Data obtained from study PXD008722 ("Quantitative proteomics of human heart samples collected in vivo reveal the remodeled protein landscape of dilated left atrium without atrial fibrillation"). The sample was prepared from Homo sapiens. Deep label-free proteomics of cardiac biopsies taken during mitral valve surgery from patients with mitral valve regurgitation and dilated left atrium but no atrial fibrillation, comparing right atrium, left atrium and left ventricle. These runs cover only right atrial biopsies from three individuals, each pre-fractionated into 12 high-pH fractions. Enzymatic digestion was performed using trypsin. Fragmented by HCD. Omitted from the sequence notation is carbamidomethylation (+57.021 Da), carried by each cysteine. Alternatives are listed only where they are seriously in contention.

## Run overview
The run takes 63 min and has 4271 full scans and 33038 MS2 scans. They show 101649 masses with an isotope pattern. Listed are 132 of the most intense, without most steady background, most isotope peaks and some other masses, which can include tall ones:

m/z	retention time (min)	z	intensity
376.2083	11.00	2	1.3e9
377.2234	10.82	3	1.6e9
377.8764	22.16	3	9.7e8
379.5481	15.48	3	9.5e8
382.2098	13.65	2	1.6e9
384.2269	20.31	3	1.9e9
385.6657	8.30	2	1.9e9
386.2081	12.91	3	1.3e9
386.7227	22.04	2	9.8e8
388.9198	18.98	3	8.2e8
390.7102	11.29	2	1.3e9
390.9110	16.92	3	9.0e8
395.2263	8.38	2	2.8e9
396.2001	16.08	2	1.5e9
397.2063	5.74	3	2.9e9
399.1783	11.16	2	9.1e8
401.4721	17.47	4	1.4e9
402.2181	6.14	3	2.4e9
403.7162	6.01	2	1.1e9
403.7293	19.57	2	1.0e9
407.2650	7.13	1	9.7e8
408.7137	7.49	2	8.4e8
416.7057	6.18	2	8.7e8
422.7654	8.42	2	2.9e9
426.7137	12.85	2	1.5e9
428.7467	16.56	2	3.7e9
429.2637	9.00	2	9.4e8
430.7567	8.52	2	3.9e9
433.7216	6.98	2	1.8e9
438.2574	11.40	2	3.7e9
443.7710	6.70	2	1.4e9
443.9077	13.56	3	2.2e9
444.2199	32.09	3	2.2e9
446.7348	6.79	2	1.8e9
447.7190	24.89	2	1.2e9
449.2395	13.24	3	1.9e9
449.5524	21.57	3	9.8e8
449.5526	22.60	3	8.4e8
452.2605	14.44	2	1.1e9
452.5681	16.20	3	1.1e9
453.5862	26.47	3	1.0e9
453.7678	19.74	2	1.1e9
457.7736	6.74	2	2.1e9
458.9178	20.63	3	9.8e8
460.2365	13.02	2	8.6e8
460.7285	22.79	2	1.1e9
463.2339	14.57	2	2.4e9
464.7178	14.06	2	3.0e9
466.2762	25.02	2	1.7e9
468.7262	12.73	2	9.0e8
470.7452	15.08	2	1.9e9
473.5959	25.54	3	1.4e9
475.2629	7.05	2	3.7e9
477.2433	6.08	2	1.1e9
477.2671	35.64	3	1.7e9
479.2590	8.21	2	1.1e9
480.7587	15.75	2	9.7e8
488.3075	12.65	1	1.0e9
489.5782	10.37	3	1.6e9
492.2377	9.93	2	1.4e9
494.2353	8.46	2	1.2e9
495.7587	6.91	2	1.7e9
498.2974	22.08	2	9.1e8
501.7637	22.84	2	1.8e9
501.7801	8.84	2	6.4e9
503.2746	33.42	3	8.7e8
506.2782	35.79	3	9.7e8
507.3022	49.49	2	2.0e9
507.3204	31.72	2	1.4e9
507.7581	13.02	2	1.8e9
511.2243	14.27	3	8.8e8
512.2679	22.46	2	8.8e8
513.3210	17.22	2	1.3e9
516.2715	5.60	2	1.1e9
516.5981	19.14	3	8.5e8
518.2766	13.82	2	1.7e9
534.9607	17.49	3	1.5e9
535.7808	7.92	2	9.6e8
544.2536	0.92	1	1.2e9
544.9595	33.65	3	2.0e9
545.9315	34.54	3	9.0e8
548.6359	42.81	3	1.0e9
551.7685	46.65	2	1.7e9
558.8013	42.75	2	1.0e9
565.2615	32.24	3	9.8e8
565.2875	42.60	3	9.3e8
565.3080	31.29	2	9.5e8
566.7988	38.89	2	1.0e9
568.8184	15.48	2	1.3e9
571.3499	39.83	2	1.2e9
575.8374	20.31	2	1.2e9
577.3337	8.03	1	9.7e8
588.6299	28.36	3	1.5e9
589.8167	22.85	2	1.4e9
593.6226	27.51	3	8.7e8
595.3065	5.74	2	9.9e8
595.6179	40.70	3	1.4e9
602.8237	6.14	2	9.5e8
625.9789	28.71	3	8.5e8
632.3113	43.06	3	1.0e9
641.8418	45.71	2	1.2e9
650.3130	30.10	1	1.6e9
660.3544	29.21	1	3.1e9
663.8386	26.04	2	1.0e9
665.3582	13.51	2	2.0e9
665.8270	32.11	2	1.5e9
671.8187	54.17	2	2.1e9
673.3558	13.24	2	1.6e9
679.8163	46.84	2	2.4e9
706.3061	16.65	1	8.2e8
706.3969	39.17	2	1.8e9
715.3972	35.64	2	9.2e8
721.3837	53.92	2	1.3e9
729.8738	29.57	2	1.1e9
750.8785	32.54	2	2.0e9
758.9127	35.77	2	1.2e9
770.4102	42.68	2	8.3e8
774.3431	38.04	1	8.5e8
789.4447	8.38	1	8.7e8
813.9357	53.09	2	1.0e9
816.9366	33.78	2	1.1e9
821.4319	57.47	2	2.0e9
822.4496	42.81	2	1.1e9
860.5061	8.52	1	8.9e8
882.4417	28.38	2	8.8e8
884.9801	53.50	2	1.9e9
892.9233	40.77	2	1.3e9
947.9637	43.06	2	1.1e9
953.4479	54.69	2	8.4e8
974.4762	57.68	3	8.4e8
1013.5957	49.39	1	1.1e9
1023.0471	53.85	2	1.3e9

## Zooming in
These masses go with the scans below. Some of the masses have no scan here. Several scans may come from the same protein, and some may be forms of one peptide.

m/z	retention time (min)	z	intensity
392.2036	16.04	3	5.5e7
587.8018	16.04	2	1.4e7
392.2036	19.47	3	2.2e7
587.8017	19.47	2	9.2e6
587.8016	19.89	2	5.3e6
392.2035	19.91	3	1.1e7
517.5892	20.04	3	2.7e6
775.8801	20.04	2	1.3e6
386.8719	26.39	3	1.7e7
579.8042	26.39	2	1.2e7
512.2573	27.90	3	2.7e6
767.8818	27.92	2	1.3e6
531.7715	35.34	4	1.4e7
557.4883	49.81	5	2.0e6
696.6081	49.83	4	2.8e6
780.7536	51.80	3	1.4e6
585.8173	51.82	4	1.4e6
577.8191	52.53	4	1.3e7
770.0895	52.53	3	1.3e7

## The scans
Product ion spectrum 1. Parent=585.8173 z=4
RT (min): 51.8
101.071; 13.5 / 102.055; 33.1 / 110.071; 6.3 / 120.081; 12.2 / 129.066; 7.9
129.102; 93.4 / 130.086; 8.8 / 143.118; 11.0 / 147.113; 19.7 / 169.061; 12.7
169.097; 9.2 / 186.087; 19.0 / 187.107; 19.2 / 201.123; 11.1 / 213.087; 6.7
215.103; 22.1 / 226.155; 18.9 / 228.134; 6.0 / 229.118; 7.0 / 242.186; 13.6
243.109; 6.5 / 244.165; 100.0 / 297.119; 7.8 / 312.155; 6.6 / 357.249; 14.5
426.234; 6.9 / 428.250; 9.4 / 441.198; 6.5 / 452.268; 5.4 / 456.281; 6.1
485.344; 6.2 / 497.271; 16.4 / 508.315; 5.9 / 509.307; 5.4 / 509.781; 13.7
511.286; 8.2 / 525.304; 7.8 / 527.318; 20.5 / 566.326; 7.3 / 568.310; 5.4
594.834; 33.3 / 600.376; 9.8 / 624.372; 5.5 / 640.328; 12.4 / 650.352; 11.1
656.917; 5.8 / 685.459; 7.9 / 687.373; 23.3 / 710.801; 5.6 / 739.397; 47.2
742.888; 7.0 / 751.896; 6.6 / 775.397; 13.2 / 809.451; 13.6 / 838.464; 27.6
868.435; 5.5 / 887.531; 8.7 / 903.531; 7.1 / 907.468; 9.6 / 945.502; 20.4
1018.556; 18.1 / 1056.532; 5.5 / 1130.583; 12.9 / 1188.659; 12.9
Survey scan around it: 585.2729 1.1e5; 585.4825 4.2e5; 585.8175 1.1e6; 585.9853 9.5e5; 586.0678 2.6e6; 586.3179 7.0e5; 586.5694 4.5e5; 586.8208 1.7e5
Marked peaks: y1 at 147.11; y2 at 244.17; y3 at 357.25; y4 at 485.34; y6 at 685.46; y7 at 903.53; y7^2 at 452.27; y8 at 1018.56; y8^2 at 509.78; y9^2 at 566.33; y10 at 1188.66; y10^2 at 594.83; y12^2 at 687.37; y13^2 at 751.90; y16^2 at 907.47; b2 at 215.10; b4 at 456.28; b5 at 527.32; b6 at 624.37; b7 at 739.40; b8 at 838.46; y1-18 at 129.10; y1-17 at 130.09; y2-18 at 226.16; y11-17^2 at 650.35; y13-18^2 at 742.89; b5-18 at 509.31; a2 at 187.11; internal AP at 169.10; internal GQ at 186.09; internal SL at 201.12; internal PD at 213.09; internal DI at 229.12; internal IK at 242.19; internal GQG at 243.11; internal PDV at 312.16; internal DIKA at 428.25; internal PDVE at 441.20; imm(Q) at 101.07; imm(E) at 102.06
Call: VDIKAPDVEGQGLDW(+31.99)SLKIPK, probability 90%

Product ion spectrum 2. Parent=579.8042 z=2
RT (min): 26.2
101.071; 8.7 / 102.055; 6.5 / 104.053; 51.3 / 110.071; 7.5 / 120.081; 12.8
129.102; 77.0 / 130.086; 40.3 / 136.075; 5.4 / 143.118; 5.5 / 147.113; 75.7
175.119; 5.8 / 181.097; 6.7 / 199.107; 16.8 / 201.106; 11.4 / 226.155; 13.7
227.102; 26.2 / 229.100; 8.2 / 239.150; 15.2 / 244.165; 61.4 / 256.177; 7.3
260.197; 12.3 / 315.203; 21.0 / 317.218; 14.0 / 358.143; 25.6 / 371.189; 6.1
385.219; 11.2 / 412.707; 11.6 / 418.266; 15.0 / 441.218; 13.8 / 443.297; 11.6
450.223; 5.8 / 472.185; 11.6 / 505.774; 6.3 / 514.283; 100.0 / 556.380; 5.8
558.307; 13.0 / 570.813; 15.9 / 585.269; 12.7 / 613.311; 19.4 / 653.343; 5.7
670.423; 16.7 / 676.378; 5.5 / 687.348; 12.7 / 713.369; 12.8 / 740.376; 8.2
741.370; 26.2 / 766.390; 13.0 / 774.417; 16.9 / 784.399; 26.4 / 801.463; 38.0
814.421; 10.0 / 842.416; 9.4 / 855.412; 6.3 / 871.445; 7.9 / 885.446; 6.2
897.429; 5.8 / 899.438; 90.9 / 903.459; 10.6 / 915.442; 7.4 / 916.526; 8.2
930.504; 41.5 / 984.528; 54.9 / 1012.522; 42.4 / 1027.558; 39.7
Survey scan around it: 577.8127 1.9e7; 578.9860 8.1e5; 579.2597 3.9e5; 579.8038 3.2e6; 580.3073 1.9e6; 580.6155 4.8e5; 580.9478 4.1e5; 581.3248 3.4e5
Marked peaks: y1 at 147.11; y2 at 244.17; y3 at 315.20; y4 at 443.30; y5 at 556.38; y6 at 670.42; y7 at 801.46; y8 at 930.50; y9 at 1027.56; y9^2 at 514.28; b2 at 229.10; b3 at 358.14; b8 at 915.44; y1-18 at 129.10; y1-17 at 130.09; y2-18 at 226.16; y9-17^2 at 505.77; b8-18 at 897.43; a2 at 201.11; internal PE-28 at 199.11; internal PE at 227.10; internal PEMN at 472.19; internal PEMNI at 585.27; internal PEMNIK at 713.37; imm(E) at 102.06; imm(M) at 104.05
Call: MPEMNIKAPK, probability 99%

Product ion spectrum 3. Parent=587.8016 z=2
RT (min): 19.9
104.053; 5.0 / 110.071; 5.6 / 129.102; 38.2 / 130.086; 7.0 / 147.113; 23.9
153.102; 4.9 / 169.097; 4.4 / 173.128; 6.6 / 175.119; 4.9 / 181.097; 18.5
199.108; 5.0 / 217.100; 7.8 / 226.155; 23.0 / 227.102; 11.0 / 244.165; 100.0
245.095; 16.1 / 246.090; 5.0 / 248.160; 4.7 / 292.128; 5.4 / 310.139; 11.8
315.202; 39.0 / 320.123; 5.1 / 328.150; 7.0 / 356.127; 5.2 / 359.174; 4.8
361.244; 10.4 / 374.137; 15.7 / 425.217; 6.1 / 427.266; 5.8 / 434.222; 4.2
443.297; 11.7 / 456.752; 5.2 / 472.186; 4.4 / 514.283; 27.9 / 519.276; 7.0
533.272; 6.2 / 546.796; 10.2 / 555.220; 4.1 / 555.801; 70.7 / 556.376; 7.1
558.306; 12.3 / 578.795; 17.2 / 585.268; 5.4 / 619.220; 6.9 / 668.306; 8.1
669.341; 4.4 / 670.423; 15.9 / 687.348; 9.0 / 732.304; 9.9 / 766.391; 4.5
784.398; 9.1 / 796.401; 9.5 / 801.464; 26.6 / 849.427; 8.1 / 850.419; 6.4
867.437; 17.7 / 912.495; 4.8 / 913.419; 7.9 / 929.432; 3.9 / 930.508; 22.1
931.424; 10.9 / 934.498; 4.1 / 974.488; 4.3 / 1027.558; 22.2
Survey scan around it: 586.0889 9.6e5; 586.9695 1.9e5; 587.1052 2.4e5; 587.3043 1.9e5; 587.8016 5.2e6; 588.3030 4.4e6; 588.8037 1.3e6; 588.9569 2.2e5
Compared with scan 2, this peptide measures about 15.99 Da heavier. Recurring here: scan 2's y3, y4, y5, y6, y7, y8, y9 and y9^2. Moved by the same mass: that scan's b2 to 245.10, b3 to 374.14.
Marked peaks: y1 at 147.11; y2 at 244.17; y3 at 315.20; y4 at 443.30; y5 at 556.38; y6 at 670.42; y7 at 801.46; y8 at 930.51; y9 at 1027.56; y9^2 at 514.28; b2 at 245.10; b3 at 374.14; b5 at 619.22; b6 at 732.30; y1-18 at 129.10; y1-17 at 130.09; y2-18 at 226.16; y8-18 at 912.50; y8-18^2 at 456.75; b2-64 at 181.10; b3-64 at 310.14; b3-18 at 356.13; b5-64 at 555.22; b6-64 at 668.31; b7-64 at 796.40; b8-64 at 867.44; b8-18 at 913.42; a2 at 217.10; parent-64^2 at 555.80; parent-18^2 at 578.80; internal AP at 169.10; internal PE-28 at 199.11; internal PE at 227.10; internal MN at 246.09; internal MNI at 359.17; internal NIKA at 427.27; internal PEMN at 472.19; internal PEMNI at 585.27; imm(M) at 104.05
Call: M(+15.99)PEMNIKAPK, probability 99%

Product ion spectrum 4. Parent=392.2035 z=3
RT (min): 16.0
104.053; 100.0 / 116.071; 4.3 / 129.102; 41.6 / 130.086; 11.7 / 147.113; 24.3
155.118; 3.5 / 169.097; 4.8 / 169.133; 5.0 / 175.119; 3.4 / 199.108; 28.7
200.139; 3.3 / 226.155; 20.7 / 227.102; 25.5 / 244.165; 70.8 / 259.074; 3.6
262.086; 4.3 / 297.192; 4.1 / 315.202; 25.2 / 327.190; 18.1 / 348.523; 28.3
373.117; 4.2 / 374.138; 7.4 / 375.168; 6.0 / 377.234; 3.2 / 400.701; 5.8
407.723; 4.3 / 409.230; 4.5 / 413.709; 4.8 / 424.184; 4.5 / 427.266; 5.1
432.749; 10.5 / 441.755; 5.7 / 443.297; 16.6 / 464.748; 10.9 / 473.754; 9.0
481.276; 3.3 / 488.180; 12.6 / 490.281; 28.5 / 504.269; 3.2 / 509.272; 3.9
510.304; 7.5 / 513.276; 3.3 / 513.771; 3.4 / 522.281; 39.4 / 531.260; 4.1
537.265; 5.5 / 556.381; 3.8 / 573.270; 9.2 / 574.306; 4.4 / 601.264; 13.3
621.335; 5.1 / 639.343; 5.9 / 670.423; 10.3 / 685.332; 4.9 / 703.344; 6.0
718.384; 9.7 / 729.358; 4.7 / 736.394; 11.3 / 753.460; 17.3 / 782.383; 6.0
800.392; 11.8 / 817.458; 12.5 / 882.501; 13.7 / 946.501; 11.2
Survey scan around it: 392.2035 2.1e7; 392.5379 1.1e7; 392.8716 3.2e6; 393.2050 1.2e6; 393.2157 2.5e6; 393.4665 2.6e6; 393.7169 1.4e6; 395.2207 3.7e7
The same neutral mass as scan 3, at another charge, but 4 min earlier. A modification may sit on another residue here, which would move the fragments between the two sites. Recurring here: that scan's y1, y2, y3, y4, y5 and y6.
Marked peaks: y1 at 147.11; y2 at 244.17; y3 at 315.20; y4 at 443.30; y5 at 556.38; y6 at 670.42; y7 at 817.46; y7^2 at 409.23; y8 at 946.50; y8^2 at 473.75; y9^2 at 522.28; y9^3 at 348.52; y1-18 at 129.10; y1-17 at 130.09; y2-18 at 226.16; y3-18 at 297.19; y7-64 at 753.46; y7-64^2 at 377.23; y8-64 at 882.50; y8-64^2 at 441.76; y8-18^2 at 464.75; y9-64^2 at 490.28; y9-18^2 at 513.28; y9-17^2 at 513.77; internal AP at 169.10; internal PE-28 at 199.11; internal KA at 200.14; internal PE at 227.10; internal M(+15.99)N at 262.09; internal PEM(+15.99) at 374.14; internal M(+15.99)NI at 375.17; internal NIKA at 427.27; internal PEM(+15.99)N at 488.18; internal PEM(+15.99)NI at 601.26; internal PEM(+15.99)NIK at 729.36; imm(M) at 104.05
Call: MPEM(+15.99)NIKAPK, probability 99%

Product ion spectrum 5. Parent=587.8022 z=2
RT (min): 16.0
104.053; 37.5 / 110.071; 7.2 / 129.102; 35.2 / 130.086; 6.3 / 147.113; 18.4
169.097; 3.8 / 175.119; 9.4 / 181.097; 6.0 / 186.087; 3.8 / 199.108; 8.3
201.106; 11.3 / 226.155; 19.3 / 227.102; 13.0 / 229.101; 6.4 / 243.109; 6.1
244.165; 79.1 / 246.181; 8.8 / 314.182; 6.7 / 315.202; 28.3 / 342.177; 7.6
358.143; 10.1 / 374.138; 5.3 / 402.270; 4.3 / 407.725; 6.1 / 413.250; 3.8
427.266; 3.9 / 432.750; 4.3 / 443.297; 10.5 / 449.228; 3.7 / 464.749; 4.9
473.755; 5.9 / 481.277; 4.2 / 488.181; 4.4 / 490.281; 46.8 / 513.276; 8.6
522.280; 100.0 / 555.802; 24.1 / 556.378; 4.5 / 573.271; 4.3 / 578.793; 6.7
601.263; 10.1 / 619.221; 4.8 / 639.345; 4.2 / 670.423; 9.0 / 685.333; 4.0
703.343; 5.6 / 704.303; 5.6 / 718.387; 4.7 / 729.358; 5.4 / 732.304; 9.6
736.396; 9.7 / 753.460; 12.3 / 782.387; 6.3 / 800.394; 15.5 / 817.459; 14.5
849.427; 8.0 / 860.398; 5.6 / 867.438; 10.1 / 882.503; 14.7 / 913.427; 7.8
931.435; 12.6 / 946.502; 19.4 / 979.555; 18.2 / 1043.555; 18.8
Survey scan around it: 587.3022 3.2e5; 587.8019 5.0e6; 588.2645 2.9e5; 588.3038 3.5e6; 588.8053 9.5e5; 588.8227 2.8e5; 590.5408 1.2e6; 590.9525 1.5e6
Same neutral mass as scan 4, in a different charge state and at about the same time. Shared peaks include scan 4's y3, y4, y5, y6, y7, y8, y8^2 and y9^2.
Marked peaks: y1 at 147.11; y2 at 244.17; y3 at 315.20; y4 at 443.30; y5 at 556.38; y6 at 670.42; y7 at 817.46; y8 at 946.50; y8^2 at 473.76; y9 at 1043.56; y9^2 at 522.28; b2 at 229.10; b3 at 358.14; b5 at 619.22; b6 at 732.30; b7 at 860.40; b8 at 931.44; y1-18 at 129.10; y1-17 at 130.09; y2-18 at 226.16; y7-64 at 753.46; y8-64 at 882.50; y8-18^2 at 464.75; y9-64 at 979.56; y9-64^2 at 490.28; y9-18^2 at 513.28; b8-64 at 867.44; b8-18 at 913.43; a2 at 201.11; parent-64^2 at 555.80; parent-18^2 at 578.79; internal AP at 169.10; internal PE-28 at 199.11; internal PE at 227.10; internal PEM(+15.99) at 374.14; internal NIKA at 427.27; internal PEM(+15.99)N at 488.18; internal PEM(+15.99)NI at 601.26; internal PEM(+15.99)NIK at 729.36; imm(M) at 104.05
Call: MPEM(+15.99)NIKAPK, probability 99%

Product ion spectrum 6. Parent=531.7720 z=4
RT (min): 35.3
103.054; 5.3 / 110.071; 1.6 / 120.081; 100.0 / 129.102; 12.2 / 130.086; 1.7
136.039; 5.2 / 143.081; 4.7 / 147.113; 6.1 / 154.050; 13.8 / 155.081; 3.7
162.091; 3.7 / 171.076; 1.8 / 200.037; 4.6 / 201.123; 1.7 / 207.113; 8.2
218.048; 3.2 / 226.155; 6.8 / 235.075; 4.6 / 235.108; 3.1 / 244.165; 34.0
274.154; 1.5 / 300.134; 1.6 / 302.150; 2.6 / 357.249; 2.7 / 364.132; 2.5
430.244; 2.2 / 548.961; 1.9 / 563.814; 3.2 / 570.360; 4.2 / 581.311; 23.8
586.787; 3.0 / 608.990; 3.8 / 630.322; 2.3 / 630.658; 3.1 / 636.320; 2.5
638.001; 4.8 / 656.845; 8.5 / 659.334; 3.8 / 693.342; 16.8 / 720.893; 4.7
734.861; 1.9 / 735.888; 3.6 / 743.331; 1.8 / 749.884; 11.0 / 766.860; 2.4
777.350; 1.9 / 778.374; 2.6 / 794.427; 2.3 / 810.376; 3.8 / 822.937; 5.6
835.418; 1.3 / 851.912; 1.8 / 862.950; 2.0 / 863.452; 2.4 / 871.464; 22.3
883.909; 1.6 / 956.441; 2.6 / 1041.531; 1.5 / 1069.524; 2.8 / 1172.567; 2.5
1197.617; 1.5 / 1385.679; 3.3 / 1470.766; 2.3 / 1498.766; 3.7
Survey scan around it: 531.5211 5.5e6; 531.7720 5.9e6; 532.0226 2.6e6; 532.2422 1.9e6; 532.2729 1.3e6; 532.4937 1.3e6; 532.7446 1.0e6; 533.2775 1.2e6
Marked peaks: y1 at 147.11; y2 at 244.17; y3 at 357.25; y5 at 570.36; y10^2 at 563.81; y12^2 at 656.85; y13^2 at 720.89; y14^2 at 794.43; y15^2 at 822.94; y15^3 at 548.96; y16^2 at 871.46; y16^3 at 581.31; y17^3 at 630.32; y18^3 at 659.33; b2 at 235.11; b14^2 at 777.35; b16^2 at 883.91; y1-18 at 129.10; y1-17 at 130.09; y2-18 at 226.16; y16-17^2 at 862.95; b3-18 at 364.13; a2 at 207.11; internal PG at 155.08; internal SM(+15.99) at 235.08; internal PGF at 302.15; internal PGFK at 430.24; imm(F) at 120.08; y17^3+i at 630.66; y16-17^2+i at 863.45
Call: FSM(+15.99)PGFKGEGREVDVNLPK at M+1, probability 99%

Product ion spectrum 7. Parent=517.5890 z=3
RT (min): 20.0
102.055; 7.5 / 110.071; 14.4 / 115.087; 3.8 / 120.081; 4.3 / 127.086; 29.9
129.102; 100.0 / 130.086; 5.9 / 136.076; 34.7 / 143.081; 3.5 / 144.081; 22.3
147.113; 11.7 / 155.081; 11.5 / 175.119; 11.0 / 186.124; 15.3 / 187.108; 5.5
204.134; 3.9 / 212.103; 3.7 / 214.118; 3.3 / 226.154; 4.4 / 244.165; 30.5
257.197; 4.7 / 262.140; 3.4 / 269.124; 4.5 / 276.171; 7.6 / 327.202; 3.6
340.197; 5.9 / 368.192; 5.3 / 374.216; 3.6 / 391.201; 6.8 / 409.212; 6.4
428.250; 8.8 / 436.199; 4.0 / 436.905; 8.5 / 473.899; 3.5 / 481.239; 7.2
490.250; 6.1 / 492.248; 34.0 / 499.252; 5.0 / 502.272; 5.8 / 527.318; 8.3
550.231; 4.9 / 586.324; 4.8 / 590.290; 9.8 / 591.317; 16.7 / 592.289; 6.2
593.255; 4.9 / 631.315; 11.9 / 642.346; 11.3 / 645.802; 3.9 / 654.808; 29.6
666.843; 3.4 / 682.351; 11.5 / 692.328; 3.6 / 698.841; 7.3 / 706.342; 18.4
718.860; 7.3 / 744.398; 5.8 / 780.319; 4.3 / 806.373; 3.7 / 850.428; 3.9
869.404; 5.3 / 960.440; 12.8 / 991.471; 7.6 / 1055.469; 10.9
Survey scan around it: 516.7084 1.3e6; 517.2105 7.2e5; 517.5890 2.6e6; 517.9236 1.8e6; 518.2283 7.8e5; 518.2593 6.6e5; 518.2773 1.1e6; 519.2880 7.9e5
Marked peaks: y1 at 147.11; y2 at 244.17; y3 at 391.20; y4 at 492.25; y5 at 591.32; y6 at 706.34; y7 at 869.40; y9 at 1055.47; y10^2 at 592.29; y12^2 at 698.84; b2 at 155.08; b3 at 269.12; b4 at 368.19; b7 at 682.35; b9 at 960.44; y1-18 at 129.10; y1-17 at 130.09; y2-18 at 226.15; y3-64 at 327.20; y4-64 at 428.25; y5-64 at 527.32; y6-64 at 642.35; y9-64 at 991.47; y12-64^2 at 666.84; a2 at 127.09; a4 at 340.20; imm(E) at 102.06; imm(Y) at 136.08
Call: GPNVKGEYDVTM(+15.99)PK, probability 99%
Probably co-isolated: AAVHLEGKIEQAQR (3+, m/z 517.29): b2 at 143.08; y1 at 175.12; y3 at 374.22; y4 at 502.27; y5 at 631.32; y6 at 744.40

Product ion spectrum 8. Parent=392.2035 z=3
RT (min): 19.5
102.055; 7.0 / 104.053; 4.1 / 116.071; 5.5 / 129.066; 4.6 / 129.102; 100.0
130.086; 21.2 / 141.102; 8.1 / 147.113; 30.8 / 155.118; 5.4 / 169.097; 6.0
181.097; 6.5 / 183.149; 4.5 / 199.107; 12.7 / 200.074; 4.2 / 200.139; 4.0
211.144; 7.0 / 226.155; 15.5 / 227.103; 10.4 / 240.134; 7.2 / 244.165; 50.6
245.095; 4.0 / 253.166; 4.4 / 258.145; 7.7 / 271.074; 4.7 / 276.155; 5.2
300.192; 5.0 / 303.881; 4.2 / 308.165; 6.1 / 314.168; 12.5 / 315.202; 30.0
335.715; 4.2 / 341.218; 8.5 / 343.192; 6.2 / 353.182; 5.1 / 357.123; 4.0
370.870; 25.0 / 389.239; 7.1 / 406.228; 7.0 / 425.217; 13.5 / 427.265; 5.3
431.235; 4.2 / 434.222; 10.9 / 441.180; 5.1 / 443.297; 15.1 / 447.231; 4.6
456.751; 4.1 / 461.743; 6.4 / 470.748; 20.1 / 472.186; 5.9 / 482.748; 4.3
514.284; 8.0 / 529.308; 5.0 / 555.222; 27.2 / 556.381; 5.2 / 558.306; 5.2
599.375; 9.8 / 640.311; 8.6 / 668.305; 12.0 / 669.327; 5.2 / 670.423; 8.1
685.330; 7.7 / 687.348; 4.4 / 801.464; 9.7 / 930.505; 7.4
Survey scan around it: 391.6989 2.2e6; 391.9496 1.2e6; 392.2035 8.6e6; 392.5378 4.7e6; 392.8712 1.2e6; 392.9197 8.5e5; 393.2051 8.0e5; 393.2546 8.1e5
The same precursor as scan 4, but 4 min later. A modification may sit on another residue here, which would move the fragments between the two sites. The peaks in common include that scan's y1, y2, y3, y4, y5 and y6.
Marked peaks: y1 at 147.11; y2 at 244.17; y3 at 315.20; y4 at 443.30; y5 at 556.38; y6 at 670.42; y6^2 at 335.72; y7 at 801.46; y8 at 930.51; y9^2 at 514.28; y9^3 at 343.19; b2 at 245.10; y1-18 at 129.10; y1-17 at 130.09; y2-18 at 226.16; y8-18^2 at 456.75; b2-64 at 181.10; b4-64 at 441.18; b5-64 at 555.22; b6-64 at 668.31; parent-64^3 at 370.87; internal NIKA at 427.27; internal PEMN at 472.19; imm(E) at 102.06; imm(M) at 104.05
Call: M(+15.99)PEMNIKAPK, probability 99%

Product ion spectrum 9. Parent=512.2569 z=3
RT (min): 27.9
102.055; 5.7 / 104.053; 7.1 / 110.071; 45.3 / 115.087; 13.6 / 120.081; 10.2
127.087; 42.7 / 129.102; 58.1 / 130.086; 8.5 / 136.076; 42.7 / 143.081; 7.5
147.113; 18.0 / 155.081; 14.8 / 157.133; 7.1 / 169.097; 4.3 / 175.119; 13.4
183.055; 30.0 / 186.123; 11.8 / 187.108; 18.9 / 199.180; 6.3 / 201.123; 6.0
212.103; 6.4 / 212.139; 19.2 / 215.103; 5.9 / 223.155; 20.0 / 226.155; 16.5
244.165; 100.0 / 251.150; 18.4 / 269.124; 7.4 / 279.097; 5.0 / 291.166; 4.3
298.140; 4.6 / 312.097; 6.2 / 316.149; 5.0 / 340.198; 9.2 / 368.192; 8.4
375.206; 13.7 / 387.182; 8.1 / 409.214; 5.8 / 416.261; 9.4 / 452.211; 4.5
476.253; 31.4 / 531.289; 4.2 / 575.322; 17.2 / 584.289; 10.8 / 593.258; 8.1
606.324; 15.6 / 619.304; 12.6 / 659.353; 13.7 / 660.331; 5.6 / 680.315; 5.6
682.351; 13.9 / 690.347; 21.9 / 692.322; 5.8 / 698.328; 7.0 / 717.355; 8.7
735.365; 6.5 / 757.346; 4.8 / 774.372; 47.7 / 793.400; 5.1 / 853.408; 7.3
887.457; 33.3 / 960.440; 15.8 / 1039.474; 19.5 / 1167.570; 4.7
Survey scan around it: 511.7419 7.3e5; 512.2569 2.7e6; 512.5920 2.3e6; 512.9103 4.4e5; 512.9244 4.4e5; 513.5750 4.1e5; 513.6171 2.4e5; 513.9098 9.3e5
Against scan 7, the neutral mass is about 16.00 Da lighter. Recurring here: scan 7's b2, b3, b4, b7, b9, y1 and y2. Shifted by that mass: that scan's y3 to 375.21, y4 to 476.25, y5 to 575.32, y6 to 690.35, y7 to 853.41.
Marked peaks: y1 at 147.11; y2 at 244.17; y3 at 375.21; y4 at 476.25; y5 at 575.32; y6 at 690.35; y7 at 853.41; y9 at 1039.47; y10 at 1167.57; y10^2 at 584.29; b2 at 155.08; b3 at 269.12; b4 at 368.19; b7 at 682.35; b9 at 960.44; y1-18 at 129.10; y1-17 at 130.09; y2-18 at 226.16; a2 at 127.09; a4 at 340.20; internal KG at 186.12; internal DV-28 at 187.11; internal VT at 201.12; internal PN at 212.10; internal DV at 215.10; internal YD at 279.10; internal DVT-18 at 298.14; internal DVT at 316.15; imm(E) at 102.06; imm(M) at 104.05; imm(Y) at 136.08
Call: GPNVKGEYDVTMPK, probability 99%

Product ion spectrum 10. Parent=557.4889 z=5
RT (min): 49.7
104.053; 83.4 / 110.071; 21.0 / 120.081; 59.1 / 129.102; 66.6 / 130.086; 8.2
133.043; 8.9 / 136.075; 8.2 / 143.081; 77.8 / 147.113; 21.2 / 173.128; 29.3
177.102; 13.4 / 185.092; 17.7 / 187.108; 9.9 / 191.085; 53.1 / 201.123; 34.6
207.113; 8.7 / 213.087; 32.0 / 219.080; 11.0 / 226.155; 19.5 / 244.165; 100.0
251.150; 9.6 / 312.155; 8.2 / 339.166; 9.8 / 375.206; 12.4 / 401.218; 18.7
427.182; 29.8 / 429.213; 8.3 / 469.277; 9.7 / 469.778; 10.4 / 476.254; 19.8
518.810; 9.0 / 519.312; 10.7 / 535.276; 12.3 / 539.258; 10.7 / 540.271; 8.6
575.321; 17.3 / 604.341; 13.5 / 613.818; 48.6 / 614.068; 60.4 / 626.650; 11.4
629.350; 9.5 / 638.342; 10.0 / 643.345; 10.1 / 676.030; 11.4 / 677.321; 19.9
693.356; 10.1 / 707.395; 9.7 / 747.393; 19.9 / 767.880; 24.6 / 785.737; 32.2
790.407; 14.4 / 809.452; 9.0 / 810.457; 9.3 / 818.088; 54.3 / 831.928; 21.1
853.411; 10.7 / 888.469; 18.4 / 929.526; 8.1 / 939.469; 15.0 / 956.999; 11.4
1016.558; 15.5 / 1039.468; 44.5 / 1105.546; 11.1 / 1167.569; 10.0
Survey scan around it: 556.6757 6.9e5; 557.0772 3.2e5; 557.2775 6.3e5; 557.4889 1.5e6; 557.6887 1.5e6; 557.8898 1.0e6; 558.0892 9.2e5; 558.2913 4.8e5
Compared with scan 9, this peptide measures about 1248.66 Da heavier. Recurring here: that scan's y1, y2, y3, y4, y5, y7, y9 and y10.
Marked peaks: y1 at 147.11; y2 at 244.17; y3 at 375.21; y4 at 476.25; y5 at 575.32; y7 at 853.41; y9 at 1039.47; y10 at 1167.57; y14^2 at 767.88; y15^2 at 831.93; y16^2 at 888.47; y17^2 at 957.00; y17^3 at 638.34; y18^3 at 676.03; y20^3 at 747.39; y21^3 at 785.74; y22^3 at 818.09; b2 at 201.12; b4 at 429.21; y1-18 at 129.10; y1-17 at 130.09; y2-18 at 226.16; a2 at 173.13; a4 at 401.22; internal PD-28 at 185.09; internal SM-28 at 191.09; internal PD at 213.09; internal SM at 219.08; internal LH at 251.15; internal PDV at 312.16; internal PDVD at 427.18; internal PDVDLH at 677.32; imm(M) at 104.05; imm(H) at 110.07; imm(Y) at 136.08
Call: ISMPDVDLHLKGPNVKGEYDVTMPK, probability 99%

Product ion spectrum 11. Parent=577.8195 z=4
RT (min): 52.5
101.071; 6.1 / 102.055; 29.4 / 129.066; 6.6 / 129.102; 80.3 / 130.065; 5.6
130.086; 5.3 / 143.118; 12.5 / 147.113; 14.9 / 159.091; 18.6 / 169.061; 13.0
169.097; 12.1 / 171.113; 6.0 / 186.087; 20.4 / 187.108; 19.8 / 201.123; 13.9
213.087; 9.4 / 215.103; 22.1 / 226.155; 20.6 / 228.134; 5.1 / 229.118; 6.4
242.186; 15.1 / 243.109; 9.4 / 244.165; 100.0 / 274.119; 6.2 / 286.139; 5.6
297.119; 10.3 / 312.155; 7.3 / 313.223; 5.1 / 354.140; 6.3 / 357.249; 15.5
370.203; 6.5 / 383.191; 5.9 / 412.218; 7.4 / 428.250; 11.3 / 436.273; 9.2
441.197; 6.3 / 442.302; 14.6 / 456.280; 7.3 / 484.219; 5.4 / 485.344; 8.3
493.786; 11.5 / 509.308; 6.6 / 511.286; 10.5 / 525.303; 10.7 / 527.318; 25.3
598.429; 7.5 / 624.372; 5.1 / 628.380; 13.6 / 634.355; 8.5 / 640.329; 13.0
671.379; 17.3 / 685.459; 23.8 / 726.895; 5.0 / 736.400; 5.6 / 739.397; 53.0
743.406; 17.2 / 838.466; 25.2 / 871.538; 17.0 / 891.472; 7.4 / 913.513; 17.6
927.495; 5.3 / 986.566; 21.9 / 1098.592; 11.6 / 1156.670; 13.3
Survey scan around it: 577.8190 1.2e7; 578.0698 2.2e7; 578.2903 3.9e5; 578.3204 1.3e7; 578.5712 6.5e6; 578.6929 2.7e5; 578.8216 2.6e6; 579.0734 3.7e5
Relative to scan 1, this peptide measures about 31.99 Da lighter. Recurring here: that scan's b6, b7, b8, y1, y2, y3, y4 and y6. Moved by the same mass, divided by the ion's charge: that scan's y7 to 871.54, y7^2 to 436.27, y8 to 986.57, y8^2 to 493.79, y10 to 1156.67.
Marked peaks: y1 at 147.11; y2 at 244.17; y3 at 357.25; y4 at 485.34; y5 at 598.43; y6 at 685.46; y7 at 871.54; y7^2 at 436.27; y8 at 986.57; y8^2 at 493.79; y10 at 1156.67; y12^2 at 671.38; y16^2 at 891.47; b2 at 215.10; b4 at 456.28; b5 at 527.32; b6 at 624.37; b7 at 739.40; b7^2 at 370.20; b8 at 838.47; y1-18 at 129.10; y1-17 at 130.09; y2-18 at 226.16; y11-17^2 at 634.36; y13-18^2 at 726.90; b5-18 at 509.31; a2 at 187.11; internal GL-28 at 143.12; internal AP at 169.10; internal GL at 171.11; internal GQ at 186.09; internal SL at 201.12; internal PD at 213.09; internal DI at 229.12; internal IK at 242.19; internal GQG at 243.11; internal WS at 274.12; internal VEG at 286.14; internal PDV at 312.16; internal IKA at 313.22; internal APDV at 383.19; internal KAPD at 412.22; internal DIKA at 428.25; internal PDVE at 441.20; internal SLKI at 442.30; imm(Q) at 101.07; imm(E) at 102.06; imm(W) at 159.09
Call: VDIKAPDVEGQGLDWSLKIPK, probability 99%

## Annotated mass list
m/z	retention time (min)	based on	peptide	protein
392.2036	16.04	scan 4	MPEM(+15.99)NIKAPK	AHNAK
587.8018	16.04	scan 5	MPEM(+15.99)NIKAPK	AHNAK
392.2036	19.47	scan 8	M(+15.99)PEMNIKAPK	AHNAK
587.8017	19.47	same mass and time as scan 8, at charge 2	M(+15.99)PEMNIKAPK	AHNAK
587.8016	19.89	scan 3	M(+15.99)PEMNIKAPK	AHNAK
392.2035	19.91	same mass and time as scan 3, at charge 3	M(+15.99)PEMNIKAPK	AHNAK
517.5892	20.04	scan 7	GPNVKGEYDVTM(+15.99)PK	AHNAK
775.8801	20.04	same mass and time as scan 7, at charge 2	GPNVKGEYDVTM(+15.99)PK	AHNAK
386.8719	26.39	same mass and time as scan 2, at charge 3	MPEMNIKAPK	AHNAK
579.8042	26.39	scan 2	MPEMNIKAPK	AHNAK
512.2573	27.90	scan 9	GPNVKGEYDVTMPK	AHNAK
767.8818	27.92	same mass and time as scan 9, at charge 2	GPNVKGEYDVTMPK	AHNAK
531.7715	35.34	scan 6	FSM(+15.99)PGFKGEGREVDVNLPK at M+1	AHNAK
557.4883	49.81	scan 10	ISMPDVDLHLKGPNVKGEYDVTMPK	AHNAK
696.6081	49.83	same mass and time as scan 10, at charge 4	ISMPDVDLHLKGPNVKGEYDVTMPK	AHNAK
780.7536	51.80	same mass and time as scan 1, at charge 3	VDIKAPDVEGQGLDW(+31.99)SLKIPK	AHNAK
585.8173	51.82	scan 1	VDIKAPDVEGQGLDW(+31.99)SLKIPK	AHNAK
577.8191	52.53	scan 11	VDIKAPDVEGQGLDWSLKIPK	AHNAK
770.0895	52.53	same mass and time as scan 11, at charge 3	VDIKAPDVEGQGLDWSLKIPK	AHNAK

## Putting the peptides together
- Scans 1, 2, 3, 4, 5, 6, 7, 8, 9, 10 and 11: 5 peptides of Neuroblast differentiation-associated protein AHNAK (AHNAK, Q09666). These scans cover residues 818-842, 936-945, 1108-1128 and 1262-1280 of its 5890 residues.